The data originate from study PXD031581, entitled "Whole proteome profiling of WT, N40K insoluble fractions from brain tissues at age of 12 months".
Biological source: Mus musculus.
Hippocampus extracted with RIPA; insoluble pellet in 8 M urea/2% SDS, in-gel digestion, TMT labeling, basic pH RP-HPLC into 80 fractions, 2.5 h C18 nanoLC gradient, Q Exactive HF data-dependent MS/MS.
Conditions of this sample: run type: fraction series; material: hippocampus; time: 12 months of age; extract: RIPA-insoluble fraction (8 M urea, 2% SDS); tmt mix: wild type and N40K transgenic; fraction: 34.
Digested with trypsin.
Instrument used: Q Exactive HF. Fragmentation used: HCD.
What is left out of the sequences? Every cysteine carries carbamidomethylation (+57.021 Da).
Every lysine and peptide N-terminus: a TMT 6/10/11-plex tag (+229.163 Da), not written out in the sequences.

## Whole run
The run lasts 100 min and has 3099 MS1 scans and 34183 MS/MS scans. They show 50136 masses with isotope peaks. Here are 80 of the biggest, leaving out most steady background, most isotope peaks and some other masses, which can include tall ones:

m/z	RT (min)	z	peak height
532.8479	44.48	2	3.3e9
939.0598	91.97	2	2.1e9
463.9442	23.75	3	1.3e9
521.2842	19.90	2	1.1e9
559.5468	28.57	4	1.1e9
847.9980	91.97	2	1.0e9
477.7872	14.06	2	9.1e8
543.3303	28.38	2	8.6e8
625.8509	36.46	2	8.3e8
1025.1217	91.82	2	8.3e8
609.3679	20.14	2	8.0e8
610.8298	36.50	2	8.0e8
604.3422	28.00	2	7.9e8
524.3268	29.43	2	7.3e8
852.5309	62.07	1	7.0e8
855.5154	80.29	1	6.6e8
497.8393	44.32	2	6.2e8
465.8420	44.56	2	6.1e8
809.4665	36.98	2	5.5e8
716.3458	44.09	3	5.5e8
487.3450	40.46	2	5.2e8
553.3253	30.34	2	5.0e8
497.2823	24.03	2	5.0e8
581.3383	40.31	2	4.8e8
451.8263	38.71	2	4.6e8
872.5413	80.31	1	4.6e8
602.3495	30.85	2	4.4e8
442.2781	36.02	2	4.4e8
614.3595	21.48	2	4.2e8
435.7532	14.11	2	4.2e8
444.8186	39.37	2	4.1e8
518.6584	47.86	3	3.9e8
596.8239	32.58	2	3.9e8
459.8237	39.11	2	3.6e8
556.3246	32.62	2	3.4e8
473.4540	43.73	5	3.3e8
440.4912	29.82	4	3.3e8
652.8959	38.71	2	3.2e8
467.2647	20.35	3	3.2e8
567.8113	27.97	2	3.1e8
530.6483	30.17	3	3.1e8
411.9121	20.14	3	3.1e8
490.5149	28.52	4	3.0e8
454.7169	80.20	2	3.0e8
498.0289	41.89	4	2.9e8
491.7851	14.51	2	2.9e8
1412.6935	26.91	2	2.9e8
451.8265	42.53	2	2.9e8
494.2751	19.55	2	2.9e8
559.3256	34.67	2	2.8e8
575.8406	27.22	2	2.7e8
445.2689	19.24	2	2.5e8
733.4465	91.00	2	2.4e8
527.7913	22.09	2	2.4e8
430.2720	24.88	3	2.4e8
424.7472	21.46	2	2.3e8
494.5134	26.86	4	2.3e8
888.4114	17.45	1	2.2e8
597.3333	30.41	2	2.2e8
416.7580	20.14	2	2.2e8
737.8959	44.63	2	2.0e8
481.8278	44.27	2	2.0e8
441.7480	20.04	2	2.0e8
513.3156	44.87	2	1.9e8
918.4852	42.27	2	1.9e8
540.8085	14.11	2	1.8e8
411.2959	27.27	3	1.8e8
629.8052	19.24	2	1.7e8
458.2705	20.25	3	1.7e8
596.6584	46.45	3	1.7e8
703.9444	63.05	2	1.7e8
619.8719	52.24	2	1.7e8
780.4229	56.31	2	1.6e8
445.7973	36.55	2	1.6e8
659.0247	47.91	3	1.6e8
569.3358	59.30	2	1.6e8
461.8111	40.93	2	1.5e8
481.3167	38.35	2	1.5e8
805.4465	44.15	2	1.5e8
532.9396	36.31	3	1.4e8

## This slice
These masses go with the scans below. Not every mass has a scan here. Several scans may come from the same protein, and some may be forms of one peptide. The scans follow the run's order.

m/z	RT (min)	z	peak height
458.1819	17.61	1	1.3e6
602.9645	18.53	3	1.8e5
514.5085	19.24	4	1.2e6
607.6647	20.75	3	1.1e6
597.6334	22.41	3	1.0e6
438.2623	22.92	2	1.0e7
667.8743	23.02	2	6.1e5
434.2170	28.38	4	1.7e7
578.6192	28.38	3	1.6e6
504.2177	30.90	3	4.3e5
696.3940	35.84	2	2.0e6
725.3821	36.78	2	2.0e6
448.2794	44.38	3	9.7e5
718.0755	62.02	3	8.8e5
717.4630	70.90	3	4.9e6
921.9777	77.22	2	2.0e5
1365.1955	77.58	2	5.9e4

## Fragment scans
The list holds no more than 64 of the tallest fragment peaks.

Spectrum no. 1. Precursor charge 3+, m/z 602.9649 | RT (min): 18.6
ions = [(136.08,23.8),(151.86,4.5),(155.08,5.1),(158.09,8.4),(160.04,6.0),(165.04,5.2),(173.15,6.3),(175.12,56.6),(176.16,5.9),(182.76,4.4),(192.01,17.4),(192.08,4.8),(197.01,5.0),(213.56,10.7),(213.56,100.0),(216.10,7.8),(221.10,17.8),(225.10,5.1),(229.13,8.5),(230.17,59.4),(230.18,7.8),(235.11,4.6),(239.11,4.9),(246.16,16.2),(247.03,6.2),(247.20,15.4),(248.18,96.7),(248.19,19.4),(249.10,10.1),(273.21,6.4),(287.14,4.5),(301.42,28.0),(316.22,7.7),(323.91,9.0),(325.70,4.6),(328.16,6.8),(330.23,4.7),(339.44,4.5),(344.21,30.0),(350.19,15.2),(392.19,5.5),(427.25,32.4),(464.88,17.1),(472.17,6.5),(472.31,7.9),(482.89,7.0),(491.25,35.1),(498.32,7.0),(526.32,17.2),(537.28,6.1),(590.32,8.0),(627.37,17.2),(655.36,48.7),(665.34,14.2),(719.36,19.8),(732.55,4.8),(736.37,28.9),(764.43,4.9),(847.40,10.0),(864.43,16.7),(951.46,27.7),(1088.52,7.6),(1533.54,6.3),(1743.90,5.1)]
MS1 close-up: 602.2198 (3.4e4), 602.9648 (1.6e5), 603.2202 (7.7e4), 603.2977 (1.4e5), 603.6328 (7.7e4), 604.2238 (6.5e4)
Interpretation: NM[Oxidation]VEHSQAQQYAR
Confidence: 0.99
Source protein: Ankyrin repeat domain-containing protein 26 (Ankrd26, Q811D2)
Fragment annotation: 136.08 -> Y immonium | 158.09 -> y1-NH3 | 175.12 -> y1 | 229.13 -> y2-NH3 | 230.17 -> whole tag | 246.16 -> y2 | 287.14 -> SQA internal | 316.22 -> a1 | 328.16 -> QAQ internal | 344.21 -> b1 | 392.19 -> y3-NH3 | 427.25 -> b2-CH4SO | 491.25 -> b2 | 526.32 -> b3-CH4SO | 537.28 -> y4 | 590.32 -> b3 | 655.36 -> b4-CH4SO | 665.34 -> y5 | 719.36 -> b4 | 736.37 -> y6 | 847.40 -> y7-NH3 | 864.43 -> y7 | 951.46 -> y8 | 1088.52 -> y9

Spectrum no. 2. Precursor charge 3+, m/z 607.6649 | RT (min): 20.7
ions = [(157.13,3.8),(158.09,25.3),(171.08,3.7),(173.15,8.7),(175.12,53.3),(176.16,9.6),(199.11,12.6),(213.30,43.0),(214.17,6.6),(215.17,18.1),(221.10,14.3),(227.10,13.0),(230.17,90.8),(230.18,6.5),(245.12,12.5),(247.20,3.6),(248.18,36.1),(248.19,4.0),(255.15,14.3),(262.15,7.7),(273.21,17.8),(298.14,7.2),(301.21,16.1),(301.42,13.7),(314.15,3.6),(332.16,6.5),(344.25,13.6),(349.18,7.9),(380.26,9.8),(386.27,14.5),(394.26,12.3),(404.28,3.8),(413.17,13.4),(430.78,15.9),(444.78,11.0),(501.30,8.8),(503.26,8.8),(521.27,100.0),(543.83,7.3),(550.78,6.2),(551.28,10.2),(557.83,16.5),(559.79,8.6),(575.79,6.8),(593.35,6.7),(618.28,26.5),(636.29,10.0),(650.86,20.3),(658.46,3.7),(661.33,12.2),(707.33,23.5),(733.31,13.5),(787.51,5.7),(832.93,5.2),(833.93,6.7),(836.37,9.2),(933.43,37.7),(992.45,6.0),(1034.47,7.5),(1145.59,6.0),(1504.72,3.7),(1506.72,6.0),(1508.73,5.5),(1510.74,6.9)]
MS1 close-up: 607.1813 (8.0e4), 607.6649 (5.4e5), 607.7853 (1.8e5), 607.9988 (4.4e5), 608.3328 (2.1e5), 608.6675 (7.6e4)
Interpretation: AKETPEADATSSR
Confidence: 0.99
Source protein: C-Jun-amino-terminal kinase-interacting protein 3 (Mapk8ip3, Q9ESN9)
Fragment annotation: 158.09 -> y1-NH3 | 175.12 -> y1 | 199.11 -> TP internal | 227.10 -> PE internal | 230.17 -> whole tag | 245.12 -> y2-NH3 | 262.15 -> y2 | 273.21 -> a1 | 298.14 -> PEA internal | 301.21 -> b1 | 332.16 -> y3-NH3 | 349.18 -> y3 | 394.26 -> b3++ | 413.17 -> PEAD internal | 444.78 -> b4++ | 503.26 -> y5-H2O | 521.27 -> y5 | 557.83 -> b6++ | 593.35 -> b7++ | 618.28 -> y6-H2O | 636.29 -> y6 | 650.86 -> b8++ | 658.46 -> b2 | 707.33 -> y7 | 787.51 -> b3 | 836.37 -> y8 | 933.43 -> y9 | 1034.47 -> y10

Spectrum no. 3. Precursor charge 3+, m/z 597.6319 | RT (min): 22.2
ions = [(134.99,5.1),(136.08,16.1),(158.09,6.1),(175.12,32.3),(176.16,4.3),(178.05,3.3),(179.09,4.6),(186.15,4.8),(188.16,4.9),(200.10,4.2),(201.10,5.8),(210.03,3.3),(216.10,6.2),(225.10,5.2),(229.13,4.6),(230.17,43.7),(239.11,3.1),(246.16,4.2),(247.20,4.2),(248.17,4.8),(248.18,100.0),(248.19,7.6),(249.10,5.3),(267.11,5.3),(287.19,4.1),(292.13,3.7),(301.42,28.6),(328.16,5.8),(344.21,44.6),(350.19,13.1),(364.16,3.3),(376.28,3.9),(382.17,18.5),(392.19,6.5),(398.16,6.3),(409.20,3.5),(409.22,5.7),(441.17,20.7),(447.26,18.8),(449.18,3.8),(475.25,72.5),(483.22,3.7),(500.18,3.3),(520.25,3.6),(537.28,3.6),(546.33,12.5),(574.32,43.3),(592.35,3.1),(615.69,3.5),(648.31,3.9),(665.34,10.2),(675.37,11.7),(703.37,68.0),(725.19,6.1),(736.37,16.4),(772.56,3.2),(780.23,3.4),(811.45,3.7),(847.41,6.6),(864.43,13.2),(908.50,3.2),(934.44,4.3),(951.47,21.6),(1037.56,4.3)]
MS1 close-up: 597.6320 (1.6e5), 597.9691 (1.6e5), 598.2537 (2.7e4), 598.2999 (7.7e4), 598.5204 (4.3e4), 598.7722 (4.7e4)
Against scan 1, this peptide measures about 16.00 Da lighter. Shared peaks include that scan's b1, y1, y2, y4, y5, y6, y7 and y8. Shifted by that mass: that scan's b2 to 475.25, b3 to 574.32, b4 to 703.37.
Interpretation: NMVEHSQAQQYAR
Confidence: 0.99
Source protein: Ankyrin repeat domain-containing protein 26 (Ankrd26, Q811D2)
Fragment annotation: 136.08 -> Y immonium | 158.09 -> y1-NH3 | 175.12 -> y1 | 200.10 -> QA internal | 216.10 -> SQ internal | 225.10 -> HS internal | 229.13 -> y2-NH3 | 230.17 -> whole tag | 239.11 -> EH-CO internal | 246.16 -> y2 | 249.10 -> EH-H2O internal | 267.11 -> EH internal | 292.13 -> QY internal | 328.16 -> QAQ internal | 344.21 -> b1 | 392.19 -> y3-NH3 | 409.22 -> y3 | 447.26 -> a2 | 475.25 -> b2 | 520.25 -> y4-NH3 | 537.28 -> y4 | 546.33 -> a3 | 574.32 -> b3 | 648.31 -> y5-NH3 | 665.34 -> y5 | 675.37 -> a4 | 703.37 -> b4 | 736.37 -> y6 | 847.41 -> y7-NH3 | 864.43 -> y7 | 934.44 -> y8-NH3 | 951.47 -> y8

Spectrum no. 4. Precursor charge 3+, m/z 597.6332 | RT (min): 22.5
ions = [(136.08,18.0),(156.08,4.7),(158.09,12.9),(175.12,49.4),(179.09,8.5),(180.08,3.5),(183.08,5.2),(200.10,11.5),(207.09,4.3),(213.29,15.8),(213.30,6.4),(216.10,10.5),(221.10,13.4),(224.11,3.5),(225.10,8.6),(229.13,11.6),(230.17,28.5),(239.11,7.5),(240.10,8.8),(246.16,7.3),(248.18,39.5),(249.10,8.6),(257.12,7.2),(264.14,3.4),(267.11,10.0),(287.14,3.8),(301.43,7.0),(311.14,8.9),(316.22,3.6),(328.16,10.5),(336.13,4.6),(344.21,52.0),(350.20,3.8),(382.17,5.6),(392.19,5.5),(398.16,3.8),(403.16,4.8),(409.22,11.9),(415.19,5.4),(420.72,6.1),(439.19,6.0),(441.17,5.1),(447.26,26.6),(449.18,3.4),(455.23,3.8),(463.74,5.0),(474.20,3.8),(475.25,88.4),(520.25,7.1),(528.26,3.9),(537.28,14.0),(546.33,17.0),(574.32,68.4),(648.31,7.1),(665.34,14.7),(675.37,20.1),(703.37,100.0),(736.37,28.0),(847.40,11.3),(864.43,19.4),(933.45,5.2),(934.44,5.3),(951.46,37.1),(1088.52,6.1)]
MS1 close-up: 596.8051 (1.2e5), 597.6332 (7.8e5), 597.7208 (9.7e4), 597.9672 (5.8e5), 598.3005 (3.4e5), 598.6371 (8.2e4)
The same precursor as scan 3 and at about the same time. Shared peaks include that scan's y1, y2, y3, y4, y5, y6, y7 and y8.
Interpretation: NMVEHSQAQQYAR
Confidence: 0.99
Source protein: Ankyrin repeat domain-containing protein 26 (Ankrd26, Q811D2)
Fragment annotation: 136.08 -> Y immonium | 158.09 -> y1-NH3 | 175.12 -> y1 | 200.10 -> QA internal | 207.09 -> HS-H2O internal | 216.10 -> SQ internal | 225.10 -> HS internal | 229.13 -> y2-NH3 | 230.17 -> whole tag | 239.11 -> EH-CO internal | 246.16 -> y2 | 249.10 -> EH-H2O internal | 257.12 -> QQ internal | 267.11 -> EH internal | 287.14 -> SQA internal | 316.22 -> a1 | 328.16 -> QAQ internal | 344.21 -> b1 | 392.19 -> y3-NH3 | 409.22 -> y3 | 415.19 -> SQAQ internal | 420.72 -> b5++ | 447.26 -> a2 | 455.23 -> b6-H2O++ | 475.25 -> b2 | 520.25 -> y4-NH3 | 528.26 -> b7++ | 537.28 -> y4 | 546.33 -> a3 | 574.32 -> b3 | 648.31 -> y5-NH3 | 665.34 -> y5 | 675.37 -> a4 | 703.37 -> b4 | 736.37 -> y6 | 847.40 -> y7-NH3 | 864.43 -> y7 | 933.45 -> y8-H2O | 934.44 -> y8-NH3 | 951.46 -> y8 | 1088.52 -> y9

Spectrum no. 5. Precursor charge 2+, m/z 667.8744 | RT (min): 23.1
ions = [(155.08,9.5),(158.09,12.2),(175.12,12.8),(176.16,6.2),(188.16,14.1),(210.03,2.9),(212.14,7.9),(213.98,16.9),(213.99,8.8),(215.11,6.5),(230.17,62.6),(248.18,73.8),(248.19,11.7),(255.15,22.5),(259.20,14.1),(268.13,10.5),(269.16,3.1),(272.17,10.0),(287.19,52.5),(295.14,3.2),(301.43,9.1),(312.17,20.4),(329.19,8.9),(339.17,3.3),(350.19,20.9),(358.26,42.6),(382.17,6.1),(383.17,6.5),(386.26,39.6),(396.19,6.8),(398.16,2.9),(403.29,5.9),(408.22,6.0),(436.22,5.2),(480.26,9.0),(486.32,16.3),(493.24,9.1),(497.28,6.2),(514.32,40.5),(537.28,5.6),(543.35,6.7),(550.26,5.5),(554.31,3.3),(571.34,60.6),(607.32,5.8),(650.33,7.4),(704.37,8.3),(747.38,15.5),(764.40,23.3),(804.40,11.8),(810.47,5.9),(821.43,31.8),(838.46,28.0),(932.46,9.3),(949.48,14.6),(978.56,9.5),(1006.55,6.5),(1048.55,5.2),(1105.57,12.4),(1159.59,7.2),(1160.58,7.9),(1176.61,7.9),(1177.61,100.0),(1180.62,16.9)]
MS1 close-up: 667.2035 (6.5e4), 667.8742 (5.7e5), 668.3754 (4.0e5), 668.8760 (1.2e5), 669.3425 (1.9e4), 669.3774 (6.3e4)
Interpretation: unidentified

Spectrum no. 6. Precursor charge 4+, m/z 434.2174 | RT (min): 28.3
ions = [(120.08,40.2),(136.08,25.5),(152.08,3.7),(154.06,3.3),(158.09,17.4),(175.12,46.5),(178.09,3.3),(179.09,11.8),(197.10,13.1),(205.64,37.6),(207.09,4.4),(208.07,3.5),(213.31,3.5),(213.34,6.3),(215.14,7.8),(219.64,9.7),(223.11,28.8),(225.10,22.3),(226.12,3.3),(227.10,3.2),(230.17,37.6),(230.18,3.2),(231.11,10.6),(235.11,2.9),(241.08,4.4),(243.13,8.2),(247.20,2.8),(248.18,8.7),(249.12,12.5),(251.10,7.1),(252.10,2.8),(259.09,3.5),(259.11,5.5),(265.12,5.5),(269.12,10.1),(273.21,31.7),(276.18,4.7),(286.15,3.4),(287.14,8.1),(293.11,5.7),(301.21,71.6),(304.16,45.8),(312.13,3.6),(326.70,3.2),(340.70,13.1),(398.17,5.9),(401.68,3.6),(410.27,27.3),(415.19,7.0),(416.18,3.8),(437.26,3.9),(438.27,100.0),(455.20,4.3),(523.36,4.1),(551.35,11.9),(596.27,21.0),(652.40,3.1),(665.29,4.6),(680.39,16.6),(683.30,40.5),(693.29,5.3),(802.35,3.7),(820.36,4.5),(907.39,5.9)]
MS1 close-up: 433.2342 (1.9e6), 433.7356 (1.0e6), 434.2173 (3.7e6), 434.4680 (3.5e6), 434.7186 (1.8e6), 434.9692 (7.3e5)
Interpretation: AHLEFSHSYEER
Confidence: 0.99
Source protein: Protein ZNF365 (Znf365, Q8BG89)
Fragment annotation: 120.08 -> F immonium | 136.08 -> Y immonium | 158.09 -> y1-NH3 | 175.12 -> y1 | 197.10 -> SH-CO internal | 207.09 -> SH-H2O internal | 215.14 -> LE-CO internal | 219.64 -> b2++ | 223.11 -> SY-CO internal | 225.10 -> SH internal | 230.17 -> whole tag | 235.11 -> FS internal | 241.08 -> EE-H2O internal | 243.13 -> LE internal | 251.10 -> SY internal | 259.09 -> EE internal | 265.12 -> YE-CO internal | 273.21 -> a1 | 276.18 -> b3++ | 286.15 -> y2-H2O | 287.14 -> y2-NH3 | 293.11 -> YE internal | 301.21 -> b1 | 304.16 -> y2 | 312.13 -> SHS internal | 340.70 -> b4++ | 401.68 -> y6-H2O++ | 410.27 -> a2 | 415.19 -> y3-H2O | 416.18 -> y3-NH3 | 438.27 -> b2 | 523.36 -> a3 | 551.35 -> b3 | 596.27 -> y4 | 652.40 -> a4 | 665.29 -> y5-H2O | 680.39 -> b4 | 683.30 -> y5 | 802.35 -> y6-H2O | 820.36 -> y6 | 907.39 -> y7

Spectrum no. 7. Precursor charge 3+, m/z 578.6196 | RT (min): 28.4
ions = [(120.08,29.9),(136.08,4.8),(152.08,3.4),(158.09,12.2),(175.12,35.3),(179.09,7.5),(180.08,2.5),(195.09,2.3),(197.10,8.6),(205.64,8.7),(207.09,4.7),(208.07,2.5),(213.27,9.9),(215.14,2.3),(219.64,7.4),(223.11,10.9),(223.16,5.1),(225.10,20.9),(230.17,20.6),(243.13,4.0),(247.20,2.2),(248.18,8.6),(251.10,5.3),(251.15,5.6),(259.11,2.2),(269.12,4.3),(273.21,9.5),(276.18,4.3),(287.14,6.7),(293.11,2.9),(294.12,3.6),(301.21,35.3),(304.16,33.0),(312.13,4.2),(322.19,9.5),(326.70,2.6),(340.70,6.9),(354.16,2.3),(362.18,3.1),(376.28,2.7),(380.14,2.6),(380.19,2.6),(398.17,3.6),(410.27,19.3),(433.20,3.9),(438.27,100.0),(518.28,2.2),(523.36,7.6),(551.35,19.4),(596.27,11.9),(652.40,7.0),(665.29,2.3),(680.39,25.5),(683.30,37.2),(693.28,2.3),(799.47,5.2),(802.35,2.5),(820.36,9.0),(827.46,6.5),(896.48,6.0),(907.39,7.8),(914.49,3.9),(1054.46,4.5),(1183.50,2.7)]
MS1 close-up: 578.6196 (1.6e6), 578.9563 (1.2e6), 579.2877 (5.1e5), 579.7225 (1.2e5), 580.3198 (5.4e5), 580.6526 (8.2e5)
Same neutral mass as scan 6, at another charge and at about the same time. The peaks in common include scan 6's b4, b4++, y1, y2, y4, y5, y6 and y7.
Interpretation: AHLEFSHSYEER
Confidence: 0.99
Source protein: Protein ZNF365 (Znf365, Q8BG89)
Fragment annotation: 120.08 -> F immonium | 136.08 -> Y immonium | 158.09 -> y1-NH3 | 175.12 -> y1 | 197.10 -> SH-CO internal | 207.09 -> SH-H2O internal | 215.14 -> LE-CO internal | 219.64 -> b2++ | 223.11 -> SY-CO internal | 223.16 -> HL-CO internal | 225.10 -> SH internal | 230.17 -> whole tag | 243.13 -> LE internal | 251.10 -> SY internal | 251.15 -> HL internal | 273.21 -> a1 | 276.18 -> b3++ | 287.14 -> y2-NH3 | 293.11 -> YE internal | 294.12 -> SHS-H2O internal | 301.21 -> b1 | 304.16 -> y2 | 312.13 -> SHS internal | 340.70 -> b4++ | 362.18 -> HLE-H2O internal | 380.14 -> SYE internal | 380.19 -> HLE internal | 410.27 -> a2 | 433.20 -> y3 | 438.27 -> b2 | 523.36 -> a3 | 551.35 -> b3 | 596.27 -> y4 | 652.40 -> a4 | 665.29 -> y5-H2O | 680.39 -> b4 | 683.30 -> y5 | 799.47 -> a5 | 802.35 -> y6-H2O | 820.36 -> y6 | 827.46 -> b5 | 896.48 -> b6-H2O | 907.39 -> y7 | 914.49 -> b6 | 1054.46 -> y8 | 1183.50 -> y9

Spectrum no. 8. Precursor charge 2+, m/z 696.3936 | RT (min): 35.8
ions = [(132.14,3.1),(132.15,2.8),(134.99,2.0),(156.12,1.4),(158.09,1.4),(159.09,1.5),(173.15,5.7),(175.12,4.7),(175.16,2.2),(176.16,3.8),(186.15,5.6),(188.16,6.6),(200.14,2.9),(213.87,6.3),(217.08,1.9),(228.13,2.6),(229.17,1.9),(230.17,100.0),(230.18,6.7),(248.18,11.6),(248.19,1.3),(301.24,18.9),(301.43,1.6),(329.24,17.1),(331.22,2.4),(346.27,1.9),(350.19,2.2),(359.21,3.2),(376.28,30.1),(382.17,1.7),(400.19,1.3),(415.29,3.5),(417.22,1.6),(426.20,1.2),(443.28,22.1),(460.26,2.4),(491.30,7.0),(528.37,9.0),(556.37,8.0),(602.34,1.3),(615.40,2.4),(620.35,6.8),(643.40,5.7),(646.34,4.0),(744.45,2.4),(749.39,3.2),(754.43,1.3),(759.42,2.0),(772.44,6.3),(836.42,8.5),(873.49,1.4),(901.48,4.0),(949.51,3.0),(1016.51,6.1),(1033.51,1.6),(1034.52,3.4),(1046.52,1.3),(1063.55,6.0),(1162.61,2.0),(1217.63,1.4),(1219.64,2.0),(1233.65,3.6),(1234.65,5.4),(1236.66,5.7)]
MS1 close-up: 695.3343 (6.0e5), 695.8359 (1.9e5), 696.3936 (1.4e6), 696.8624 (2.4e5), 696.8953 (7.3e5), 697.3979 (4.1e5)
Interpretation: VNLSEEDK
Confidence: 0.99
Source protein: Ankyrin repeat domain-containing protein 26 (Ankrd26, Q811D2)
Fragment annotation: 200.14 -> NL-CO internal | 217.08 -> SE internal | 228.13 -> NL internal | 230.17 -> whole tag | 301.24 -> a1 | 329.24 -> b1 | 376.28 -> y1 | 415.29 -> a2 | 443.28 -> b2 | 491.30 -> y2 | 528.37 -> a3 | 556.37 -> b3 | 602.34 -> y3-H2O | 615.40 -> a4 | 620.35 -> y3 | 643.40 -> b4 | 744.45 -> a5 | 749.39 -> y4 | 754.43 -> b5-H2O | 772.44 -> b5 | 836.42 -> y5 | 873.49 -> a6 | 901.48 -> b6 | 949.51 -> y6 | 1016.51 -> b7 | 1046.52 -> y7-NH3 | 1063.55 -> y7

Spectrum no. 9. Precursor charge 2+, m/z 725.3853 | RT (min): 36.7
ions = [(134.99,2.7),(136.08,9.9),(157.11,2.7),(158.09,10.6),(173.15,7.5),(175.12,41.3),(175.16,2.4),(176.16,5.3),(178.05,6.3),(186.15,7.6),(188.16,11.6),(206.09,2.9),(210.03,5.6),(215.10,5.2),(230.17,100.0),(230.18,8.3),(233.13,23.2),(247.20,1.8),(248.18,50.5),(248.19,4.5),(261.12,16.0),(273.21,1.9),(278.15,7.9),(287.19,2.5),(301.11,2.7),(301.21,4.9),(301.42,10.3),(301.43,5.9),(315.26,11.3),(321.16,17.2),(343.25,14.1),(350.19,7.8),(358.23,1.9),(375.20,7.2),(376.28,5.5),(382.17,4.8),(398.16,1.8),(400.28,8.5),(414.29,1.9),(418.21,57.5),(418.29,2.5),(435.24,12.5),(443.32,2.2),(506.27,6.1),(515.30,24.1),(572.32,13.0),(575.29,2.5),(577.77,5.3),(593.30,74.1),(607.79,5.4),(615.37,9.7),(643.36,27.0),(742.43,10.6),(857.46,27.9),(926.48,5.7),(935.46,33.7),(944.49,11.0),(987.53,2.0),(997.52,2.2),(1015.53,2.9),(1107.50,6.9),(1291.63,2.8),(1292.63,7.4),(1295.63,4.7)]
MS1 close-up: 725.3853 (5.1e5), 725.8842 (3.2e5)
Interpretation: LGDGAVDSAPYR
Confidence: 0.99
Source protein: Mitochondrial uncoupling protein 4 (Slc25a27, Q9D6D0)
Fragment annotation: 136.08 -> Y immonium | 157.11 -> y1-H2O | 158.09 -> y1-NH3 | 175.12 -> y1 | 215.10 -> VD internal | 230.17 -> whole tag | 233.13 -> PY-CO internal | 261.12 -> PY internal | 301.11 -> GDGA internal | 315.26 -> a1 | 321.16 -> y2-NH3 | 343.25 -> b1 | 400.28 -> b2 | 418.21 -> y3-NH3 | 435.24 -> y3 | 506.27 -> y4 | 515.30 -> b3 | 572.32 -> b4 | 575.29 -> y5-H2O | 593.30 -> y5 | 615.37 -> a5 | 643.36 -> b5 | 742.43 -> b6 | 857.46 -> b7 | 926.48 -> b8-H2O | 935.46 -> y9 | 944.49 -> b8 | 987.53 -> a9 | 997.52 -> b9-H2O | 1015.53 -> b9 | 1107.50 -> y11

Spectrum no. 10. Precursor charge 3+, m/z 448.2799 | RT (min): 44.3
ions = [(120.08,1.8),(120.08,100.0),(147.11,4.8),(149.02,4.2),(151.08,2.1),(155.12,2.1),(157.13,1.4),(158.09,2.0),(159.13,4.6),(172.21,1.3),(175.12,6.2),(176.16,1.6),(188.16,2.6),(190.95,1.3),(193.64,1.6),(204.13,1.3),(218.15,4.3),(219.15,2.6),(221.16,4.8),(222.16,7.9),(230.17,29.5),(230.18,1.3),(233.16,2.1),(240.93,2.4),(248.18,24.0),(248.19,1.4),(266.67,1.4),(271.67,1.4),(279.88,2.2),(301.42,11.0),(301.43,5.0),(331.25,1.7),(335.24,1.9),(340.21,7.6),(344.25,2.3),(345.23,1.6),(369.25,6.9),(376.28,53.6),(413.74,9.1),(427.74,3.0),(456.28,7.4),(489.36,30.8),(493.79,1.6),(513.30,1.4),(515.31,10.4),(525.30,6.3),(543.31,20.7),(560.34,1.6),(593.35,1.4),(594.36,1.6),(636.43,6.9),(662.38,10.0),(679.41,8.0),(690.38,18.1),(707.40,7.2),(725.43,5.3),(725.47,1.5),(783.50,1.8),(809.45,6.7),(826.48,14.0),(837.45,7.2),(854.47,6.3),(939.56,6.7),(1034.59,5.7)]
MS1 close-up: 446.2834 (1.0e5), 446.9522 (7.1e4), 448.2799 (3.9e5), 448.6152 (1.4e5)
Interpretation: RSSFFIK
Confidence: 0.95
Source protein: Protein 4.1 (Epb41, P48193)
Fragment annotation: 120.08 -> F immonium | 193.64 -> b1++ | 230.17 -> whole tag | 271.67 -> b3-H2O++ | 376.28 -> y1 | 427.74 -> b5++ | 456.28 -> b2-NH3 | 489.36 -> y2 | 543.31 -> b3-NH3 | 560.34 -> b3 | 636.43 -> y3 | 679.41 -> a4 | 690.38 -> b4-NH3 | 707.40 -> b4 | 783.50 -> y4 | 826.48 -> a5 | 837.45 -> b5-NH3 | 854.47 -> b5

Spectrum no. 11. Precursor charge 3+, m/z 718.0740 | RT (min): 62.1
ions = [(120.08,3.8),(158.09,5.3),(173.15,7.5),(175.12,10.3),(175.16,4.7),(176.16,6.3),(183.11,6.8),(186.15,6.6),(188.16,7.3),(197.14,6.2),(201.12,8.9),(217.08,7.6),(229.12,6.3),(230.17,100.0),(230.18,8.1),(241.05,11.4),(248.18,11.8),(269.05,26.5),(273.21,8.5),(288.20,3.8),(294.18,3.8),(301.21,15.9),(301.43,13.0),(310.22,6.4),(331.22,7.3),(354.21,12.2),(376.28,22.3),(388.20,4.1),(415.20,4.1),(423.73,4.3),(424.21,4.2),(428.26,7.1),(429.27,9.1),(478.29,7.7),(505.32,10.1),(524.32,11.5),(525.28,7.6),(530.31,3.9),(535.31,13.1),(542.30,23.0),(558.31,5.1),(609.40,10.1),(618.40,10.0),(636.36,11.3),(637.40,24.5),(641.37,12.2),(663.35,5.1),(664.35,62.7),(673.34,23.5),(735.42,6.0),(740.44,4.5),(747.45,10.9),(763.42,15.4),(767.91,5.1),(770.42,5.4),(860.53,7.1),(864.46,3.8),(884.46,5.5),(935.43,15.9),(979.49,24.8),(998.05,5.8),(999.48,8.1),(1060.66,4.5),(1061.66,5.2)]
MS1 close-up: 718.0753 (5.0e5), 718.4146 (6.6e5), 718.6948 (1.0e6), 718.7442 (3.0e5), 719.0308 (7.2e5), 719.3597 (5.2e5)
Interpretation: AQEDFDKIELEK
Confidence: 0.99
Source protein: Ankyrin repeat domain-containing protein 26 (Ankrd26, Q811D2)
Fragment annotation: 120.08 -> F immonium | 230.17 -> whole tag | 273.21 -> a1 | 301.21 -> b1 | 376.28 -> y1 | 429.27 -> b2 | 505.32 -> y2 | 530.31 -> a3 | 558.31 -> b3 | 609.40 -> y6++ | 618.40 -> y3 | 673.34 -> b4 | 740.44 -> y8++ | 747.45 -> y4 | 767.91 -> b9++ | 860.53 -> y5 | 935.43 -> b6

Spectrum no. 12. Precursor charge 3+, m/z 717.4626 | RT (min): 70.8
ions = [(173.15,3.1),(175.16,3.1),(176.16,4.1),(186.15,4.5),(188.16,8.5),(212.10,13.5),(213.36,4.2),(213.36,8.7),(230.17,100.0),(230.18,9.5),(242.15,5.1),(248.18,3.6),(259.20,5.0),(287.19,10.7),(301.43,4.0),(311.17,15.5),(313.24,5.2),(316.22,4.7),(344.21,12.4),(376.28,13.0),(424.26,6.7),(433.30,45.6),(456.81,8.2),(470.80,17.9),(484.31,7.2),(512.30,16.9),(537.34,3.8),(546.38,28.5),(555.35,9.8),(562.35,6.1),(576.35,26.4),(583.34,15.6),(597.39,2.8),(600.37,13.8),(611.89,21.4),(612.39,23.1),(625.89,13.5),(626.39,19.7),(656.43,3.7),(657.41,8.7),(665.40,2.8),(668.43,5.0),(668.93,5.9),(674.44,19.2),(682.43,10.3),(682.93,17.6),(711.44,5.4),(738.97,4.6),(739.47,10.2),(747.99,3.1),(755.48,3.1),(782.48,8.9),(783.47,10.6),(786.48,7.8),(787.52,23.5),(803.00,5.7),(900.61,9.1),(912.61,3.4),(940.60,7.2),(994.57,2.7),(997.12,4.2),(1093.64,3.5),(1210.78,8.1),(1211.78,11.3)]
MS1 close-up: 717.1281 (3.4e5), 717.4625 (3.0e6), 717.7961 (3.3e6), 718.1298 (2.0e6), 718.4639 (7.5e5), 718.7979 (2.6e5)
Interpretation: GGPAAKPNVILQIGK
Confidence: 0.99
Source protein: Activity-regulated cytoskeleton-associated protein (Arc, Q9WV31)
Fragment annotation: 212.10 -> PN internal | 230.17 -> whole tag | 242.15 -> LQ internal | 259.20 -> a1 | 287.19 -> b1 | 311.17 -> PNV internal | 316.22 -> a2 | 344.21 -> b2 | 376.28 -> y1 | 424.26 -> PNVI internal | 433.30 -> y2 | 470.80 -> b6++ | 484.31 -> a4 | 512.30 -> b4 | 537.34 -> PNVIL internal | 546.38 -> y3 | 555.35 -> a5 | 576.35 -> b8++ | 583.34 -> b5 | 597.39 -> PAAK internal | 625.89 -> b9++ | 626.39 -> b9++ isotope | 656.43 -> y4-H2O | 657.41 -> y4-NH3 | 665.40 -> PNVILQ internal | 668.43 -> KPNV internal | 674.44 -> y4 | 682.43 -> b10++ | 738.97 -> b11++ | 787.52 -> y5 | 803.00 -> b12++ | 900.61 -> y6 | 912.61 -> a6 | 940.60 -> b6 | 1210.78 -> y9 | 1211.78 -> y9 isotope

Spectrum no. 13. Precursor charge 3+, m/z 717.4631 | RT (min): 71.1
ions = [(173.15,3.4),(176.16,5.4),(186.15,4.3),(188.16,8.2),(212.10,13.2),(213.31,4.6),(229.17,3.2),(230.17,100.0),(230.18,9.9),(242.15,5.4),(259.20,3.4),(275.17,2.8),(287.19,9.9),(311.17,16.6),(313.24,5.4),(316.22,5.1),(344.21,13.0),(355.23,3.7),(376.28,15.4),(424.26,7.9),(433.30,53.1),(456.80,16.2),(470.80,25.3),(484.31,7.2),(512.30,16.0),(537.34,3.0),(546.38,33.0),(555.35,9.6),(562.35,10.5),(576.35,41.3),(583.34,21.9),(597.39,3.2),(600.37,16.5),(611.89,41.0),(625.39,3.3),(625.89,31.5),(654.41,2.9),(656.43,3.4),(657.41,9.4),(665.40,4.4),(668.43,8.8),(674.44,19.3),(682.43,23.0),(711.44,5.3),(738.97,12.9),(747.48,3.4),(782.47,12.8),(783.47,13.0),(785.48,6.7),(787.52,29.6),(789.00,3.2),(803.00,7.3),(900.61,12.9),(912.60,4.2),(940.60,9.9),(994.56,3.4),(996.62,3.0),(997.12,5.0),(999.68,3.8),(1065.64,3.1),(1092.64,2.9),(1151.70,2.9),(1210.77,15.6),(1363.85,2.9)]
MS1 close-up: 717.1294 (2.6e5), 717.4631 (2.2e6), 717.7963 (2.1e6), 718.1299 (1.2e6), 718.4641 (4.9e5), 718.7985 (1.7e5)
Same precursor as scan 12 and at about the same time. Recurring here: that scan's b12++, y1, y2, y3, y4, y5, y6 and y9.
Interpretation: GGPAAKPNVILQIGK
Confidence: 0.99
Source protein: Activity-regulated cytoskeleton-associated protein (Arc, Q9WV31)
Fragment annotation: 212.10 -> PN internal | 230.17 -> whole tag | 242.15 -> LQ internal | 259.20 -> a1 | 287.19 -> b1 | 311.17 -> PNV internal | 316.22 -> a2 | 344.21 -> b2 | 355.23 -> ILQ internal | 376.28 -> y1 | 424.26 -> PNVI internal | 433.30 -> y2 | 470.80 -> b6++ | 484.31 -> a4 | 512.30 -> b4 | 537.34 -> PNVIL internal | 546.38 -> y3 | 555.35 -> a5 | 576.35 -> b8++ | 583.34 -> b5 | 597.39 -> PAAK internal | 625.89 -> b9++ | 656.43 -> y4-H2O | 657.41 -> y4-NH3 | 665.40 -> PNVILQ internal | 668.43 -> KPNV internal | 674.44 -> y4 | 682.43 -> b10++ | 738.97 -> b11++ | 787.52 -> y5 | 803.00 -> b12++ | 900.61 -> y6 | 912.60 -> a6 | 940.60 -> b6 | 999.68 -> y7 | 1151.70 -> b8 | 1210.77 -> y9 | 1363.85 -> b10

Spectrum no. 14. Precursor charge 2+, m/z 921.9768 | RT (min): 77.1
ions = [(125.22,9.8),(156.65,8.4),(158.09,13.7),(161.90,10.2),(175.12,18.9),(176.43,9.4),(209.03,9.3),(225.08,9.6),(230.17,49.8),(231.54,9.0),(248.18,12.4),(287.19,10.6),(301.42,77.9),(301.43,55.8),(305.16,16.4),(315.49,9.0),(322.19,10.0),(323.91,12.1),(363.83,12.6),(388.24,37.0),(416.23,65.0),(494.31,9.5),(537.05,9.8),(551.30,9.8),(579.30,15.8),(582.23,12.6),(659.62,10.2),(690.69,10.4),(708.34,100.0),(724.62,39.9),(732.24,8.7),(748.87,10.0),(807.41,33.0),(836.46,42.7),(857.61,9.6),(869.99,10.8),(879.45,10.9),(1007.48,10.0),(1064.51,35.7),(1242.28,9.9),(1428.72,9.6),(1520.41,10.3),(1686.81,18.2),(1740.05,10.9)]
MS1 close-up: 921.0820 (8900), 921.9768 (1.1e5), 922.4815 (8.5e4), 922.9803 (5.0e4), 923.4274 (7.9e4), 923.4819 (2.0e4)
Interpretation: GEYEVAEGIGSTVFR
Confidence: 0.99
Source protein: BTB/POZ domain-containing protein 10 (Btbd10, Q80X66)
Fragment annotation: 158.09 -> y1-NH3 | 175.12 -> y1 | 230.17 -> whole tag | 287.19 -> b1 | 305.16 -> y2-NH3 | 322.19 -> y2 | 388.24 -> a2 | 416.23 -> b2 | 551.30 -> a3 | 579.30 -> b3 | 708.34 -> b4 | 807.41 -> b5 | 836.46 -> y8 | 1007.48 -> b7 | 1064.51 -> b8

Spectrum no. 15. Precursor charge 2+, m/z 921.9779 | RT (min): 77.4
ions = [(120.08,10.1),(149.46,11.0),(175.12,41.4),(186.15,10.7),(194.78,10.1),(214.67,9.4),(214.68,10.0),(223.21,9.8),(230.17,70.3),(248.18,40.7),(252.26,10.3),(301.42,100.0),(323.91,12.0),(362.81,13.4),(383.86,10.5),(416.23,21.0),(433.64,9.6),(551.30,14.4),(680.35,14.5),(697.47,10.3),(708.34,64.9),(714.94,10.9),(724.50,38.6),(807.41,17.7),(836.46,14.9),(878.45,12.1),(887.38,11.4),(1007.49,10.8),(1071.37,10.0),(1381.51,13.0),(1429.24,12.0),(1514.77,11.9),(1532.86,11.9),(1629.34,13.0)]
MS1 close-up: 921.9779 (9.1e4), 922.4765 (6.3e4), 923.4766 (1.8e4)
Same precursor as scan 14 and at about the same time. Shared peaks include scan 14's b2, b4, b5, b7, y1 and y8.
Interpretation: GEYEVAEGIGSTVFR
Confidence: 0.90
Source protein: BTB/POZ domain-containing protein 10 (Btbd10, Q80X66)
Fragment annotation: 120.08 -> F immonium | 175.12 -> y1 | 230.17 -> whole tag | 416.23 -> b2 | 551.30 -> a3 | 680.35 -> a4 | 708.34 -> b4 | 807.41 -> b5 | 836.46 -> y8 | 878.45 -> b6 | 1007.49 -> b7

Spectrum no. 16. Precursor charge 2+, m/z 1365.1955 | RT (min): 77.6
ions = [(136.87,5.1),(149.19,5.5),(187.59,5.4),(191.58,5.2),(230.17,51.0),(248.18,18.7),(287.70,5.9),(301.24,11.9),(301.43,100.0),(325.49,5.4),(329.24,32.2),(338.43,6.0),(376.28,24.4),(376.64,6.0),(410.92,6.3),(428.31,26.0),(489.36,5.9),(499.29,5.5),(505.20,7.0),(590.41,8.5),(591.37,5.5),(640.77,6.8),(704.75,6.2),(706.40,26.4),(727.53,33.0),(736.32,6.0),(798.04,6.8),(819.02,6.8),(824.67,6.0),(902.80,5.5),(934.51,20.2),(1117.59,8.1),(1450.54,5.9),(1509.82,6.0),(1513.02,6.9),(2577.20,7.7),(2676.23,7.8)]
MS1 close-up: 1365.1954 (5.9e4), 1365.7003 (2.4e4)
Interpretation: VVYDLDN[Deamidated]PTYTTPEEGDTLK
Confidence: 0.70
Also possible: VVYDLDNPTYTTPEEGDTLK with an M+1 precursor, 0.15
Source protein: Cytosolic carboxypeptidase 1 (Agtpbp1, Q641K1)
Fragment annotation under the best match: 230.17 -> whole tag | 301.24 -> a1 | 329.24 -> b1 | 376.28 -> y1 | 428.31 -> b2 | 489.36 -> y2 | 590.41 -> y3 | 591.37 -> b3 | 706.40 -> b4 | 934.51 -> b6 | 1117.59 -> y8

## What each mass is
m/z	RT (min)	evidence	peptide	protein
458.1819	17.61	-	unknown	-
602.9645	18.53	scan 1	NM[Oxidation]VEHSQAQQYAR	Ankrd26
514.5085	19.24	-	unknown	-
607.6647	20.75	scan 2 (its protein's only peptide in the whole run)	AKETPEADATSSR	Mapk8ip3 (rests on one peptide)
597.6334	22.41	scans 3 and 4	NMVEHSQAQQYAR	Ankrd26
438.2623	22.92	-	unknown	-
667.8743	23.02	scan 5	unknown	-
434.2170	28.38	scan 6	AHLEFSHSYEER	Znf365
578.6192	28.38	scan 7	AHLEFSHSYEER	Znf365
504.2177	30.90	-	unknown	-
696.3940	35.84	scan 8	VNLSEEDK	Ankrd26
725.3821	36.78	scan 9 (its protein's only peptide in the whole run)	LGDGAVDSAPYR	Slc25a27 (rests on one peptide)
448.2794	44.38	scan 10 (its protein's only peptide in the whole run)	RSSFFIK	Epb41 (rests on one peptide)
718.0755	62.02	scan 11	AQEDFDKIELEK	Ankrd26
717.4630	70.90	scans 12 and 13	GGPAAKPNVILQIGK	Arc
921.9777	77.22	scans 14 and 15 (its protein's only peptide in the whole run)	GEYEVAEGIGSTVFR	Btbd10 (rests on one peptide)
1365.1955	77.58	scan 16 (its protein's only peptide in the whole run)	VVYDLDN[Deamidated]PTYTTPEEGDTLK (uncertain)	Agtpbp1 (rests on one peptide)

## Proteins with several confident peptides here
- Scans 1, 3, 4, 8 and 11: 3 peptides of Ankyrin repeat domain-containing protein 26 (Ankrd26, Q811D2). These scans cover residues 1271-1278, 1341-1353 and 1415-1426 of its 1581 residues.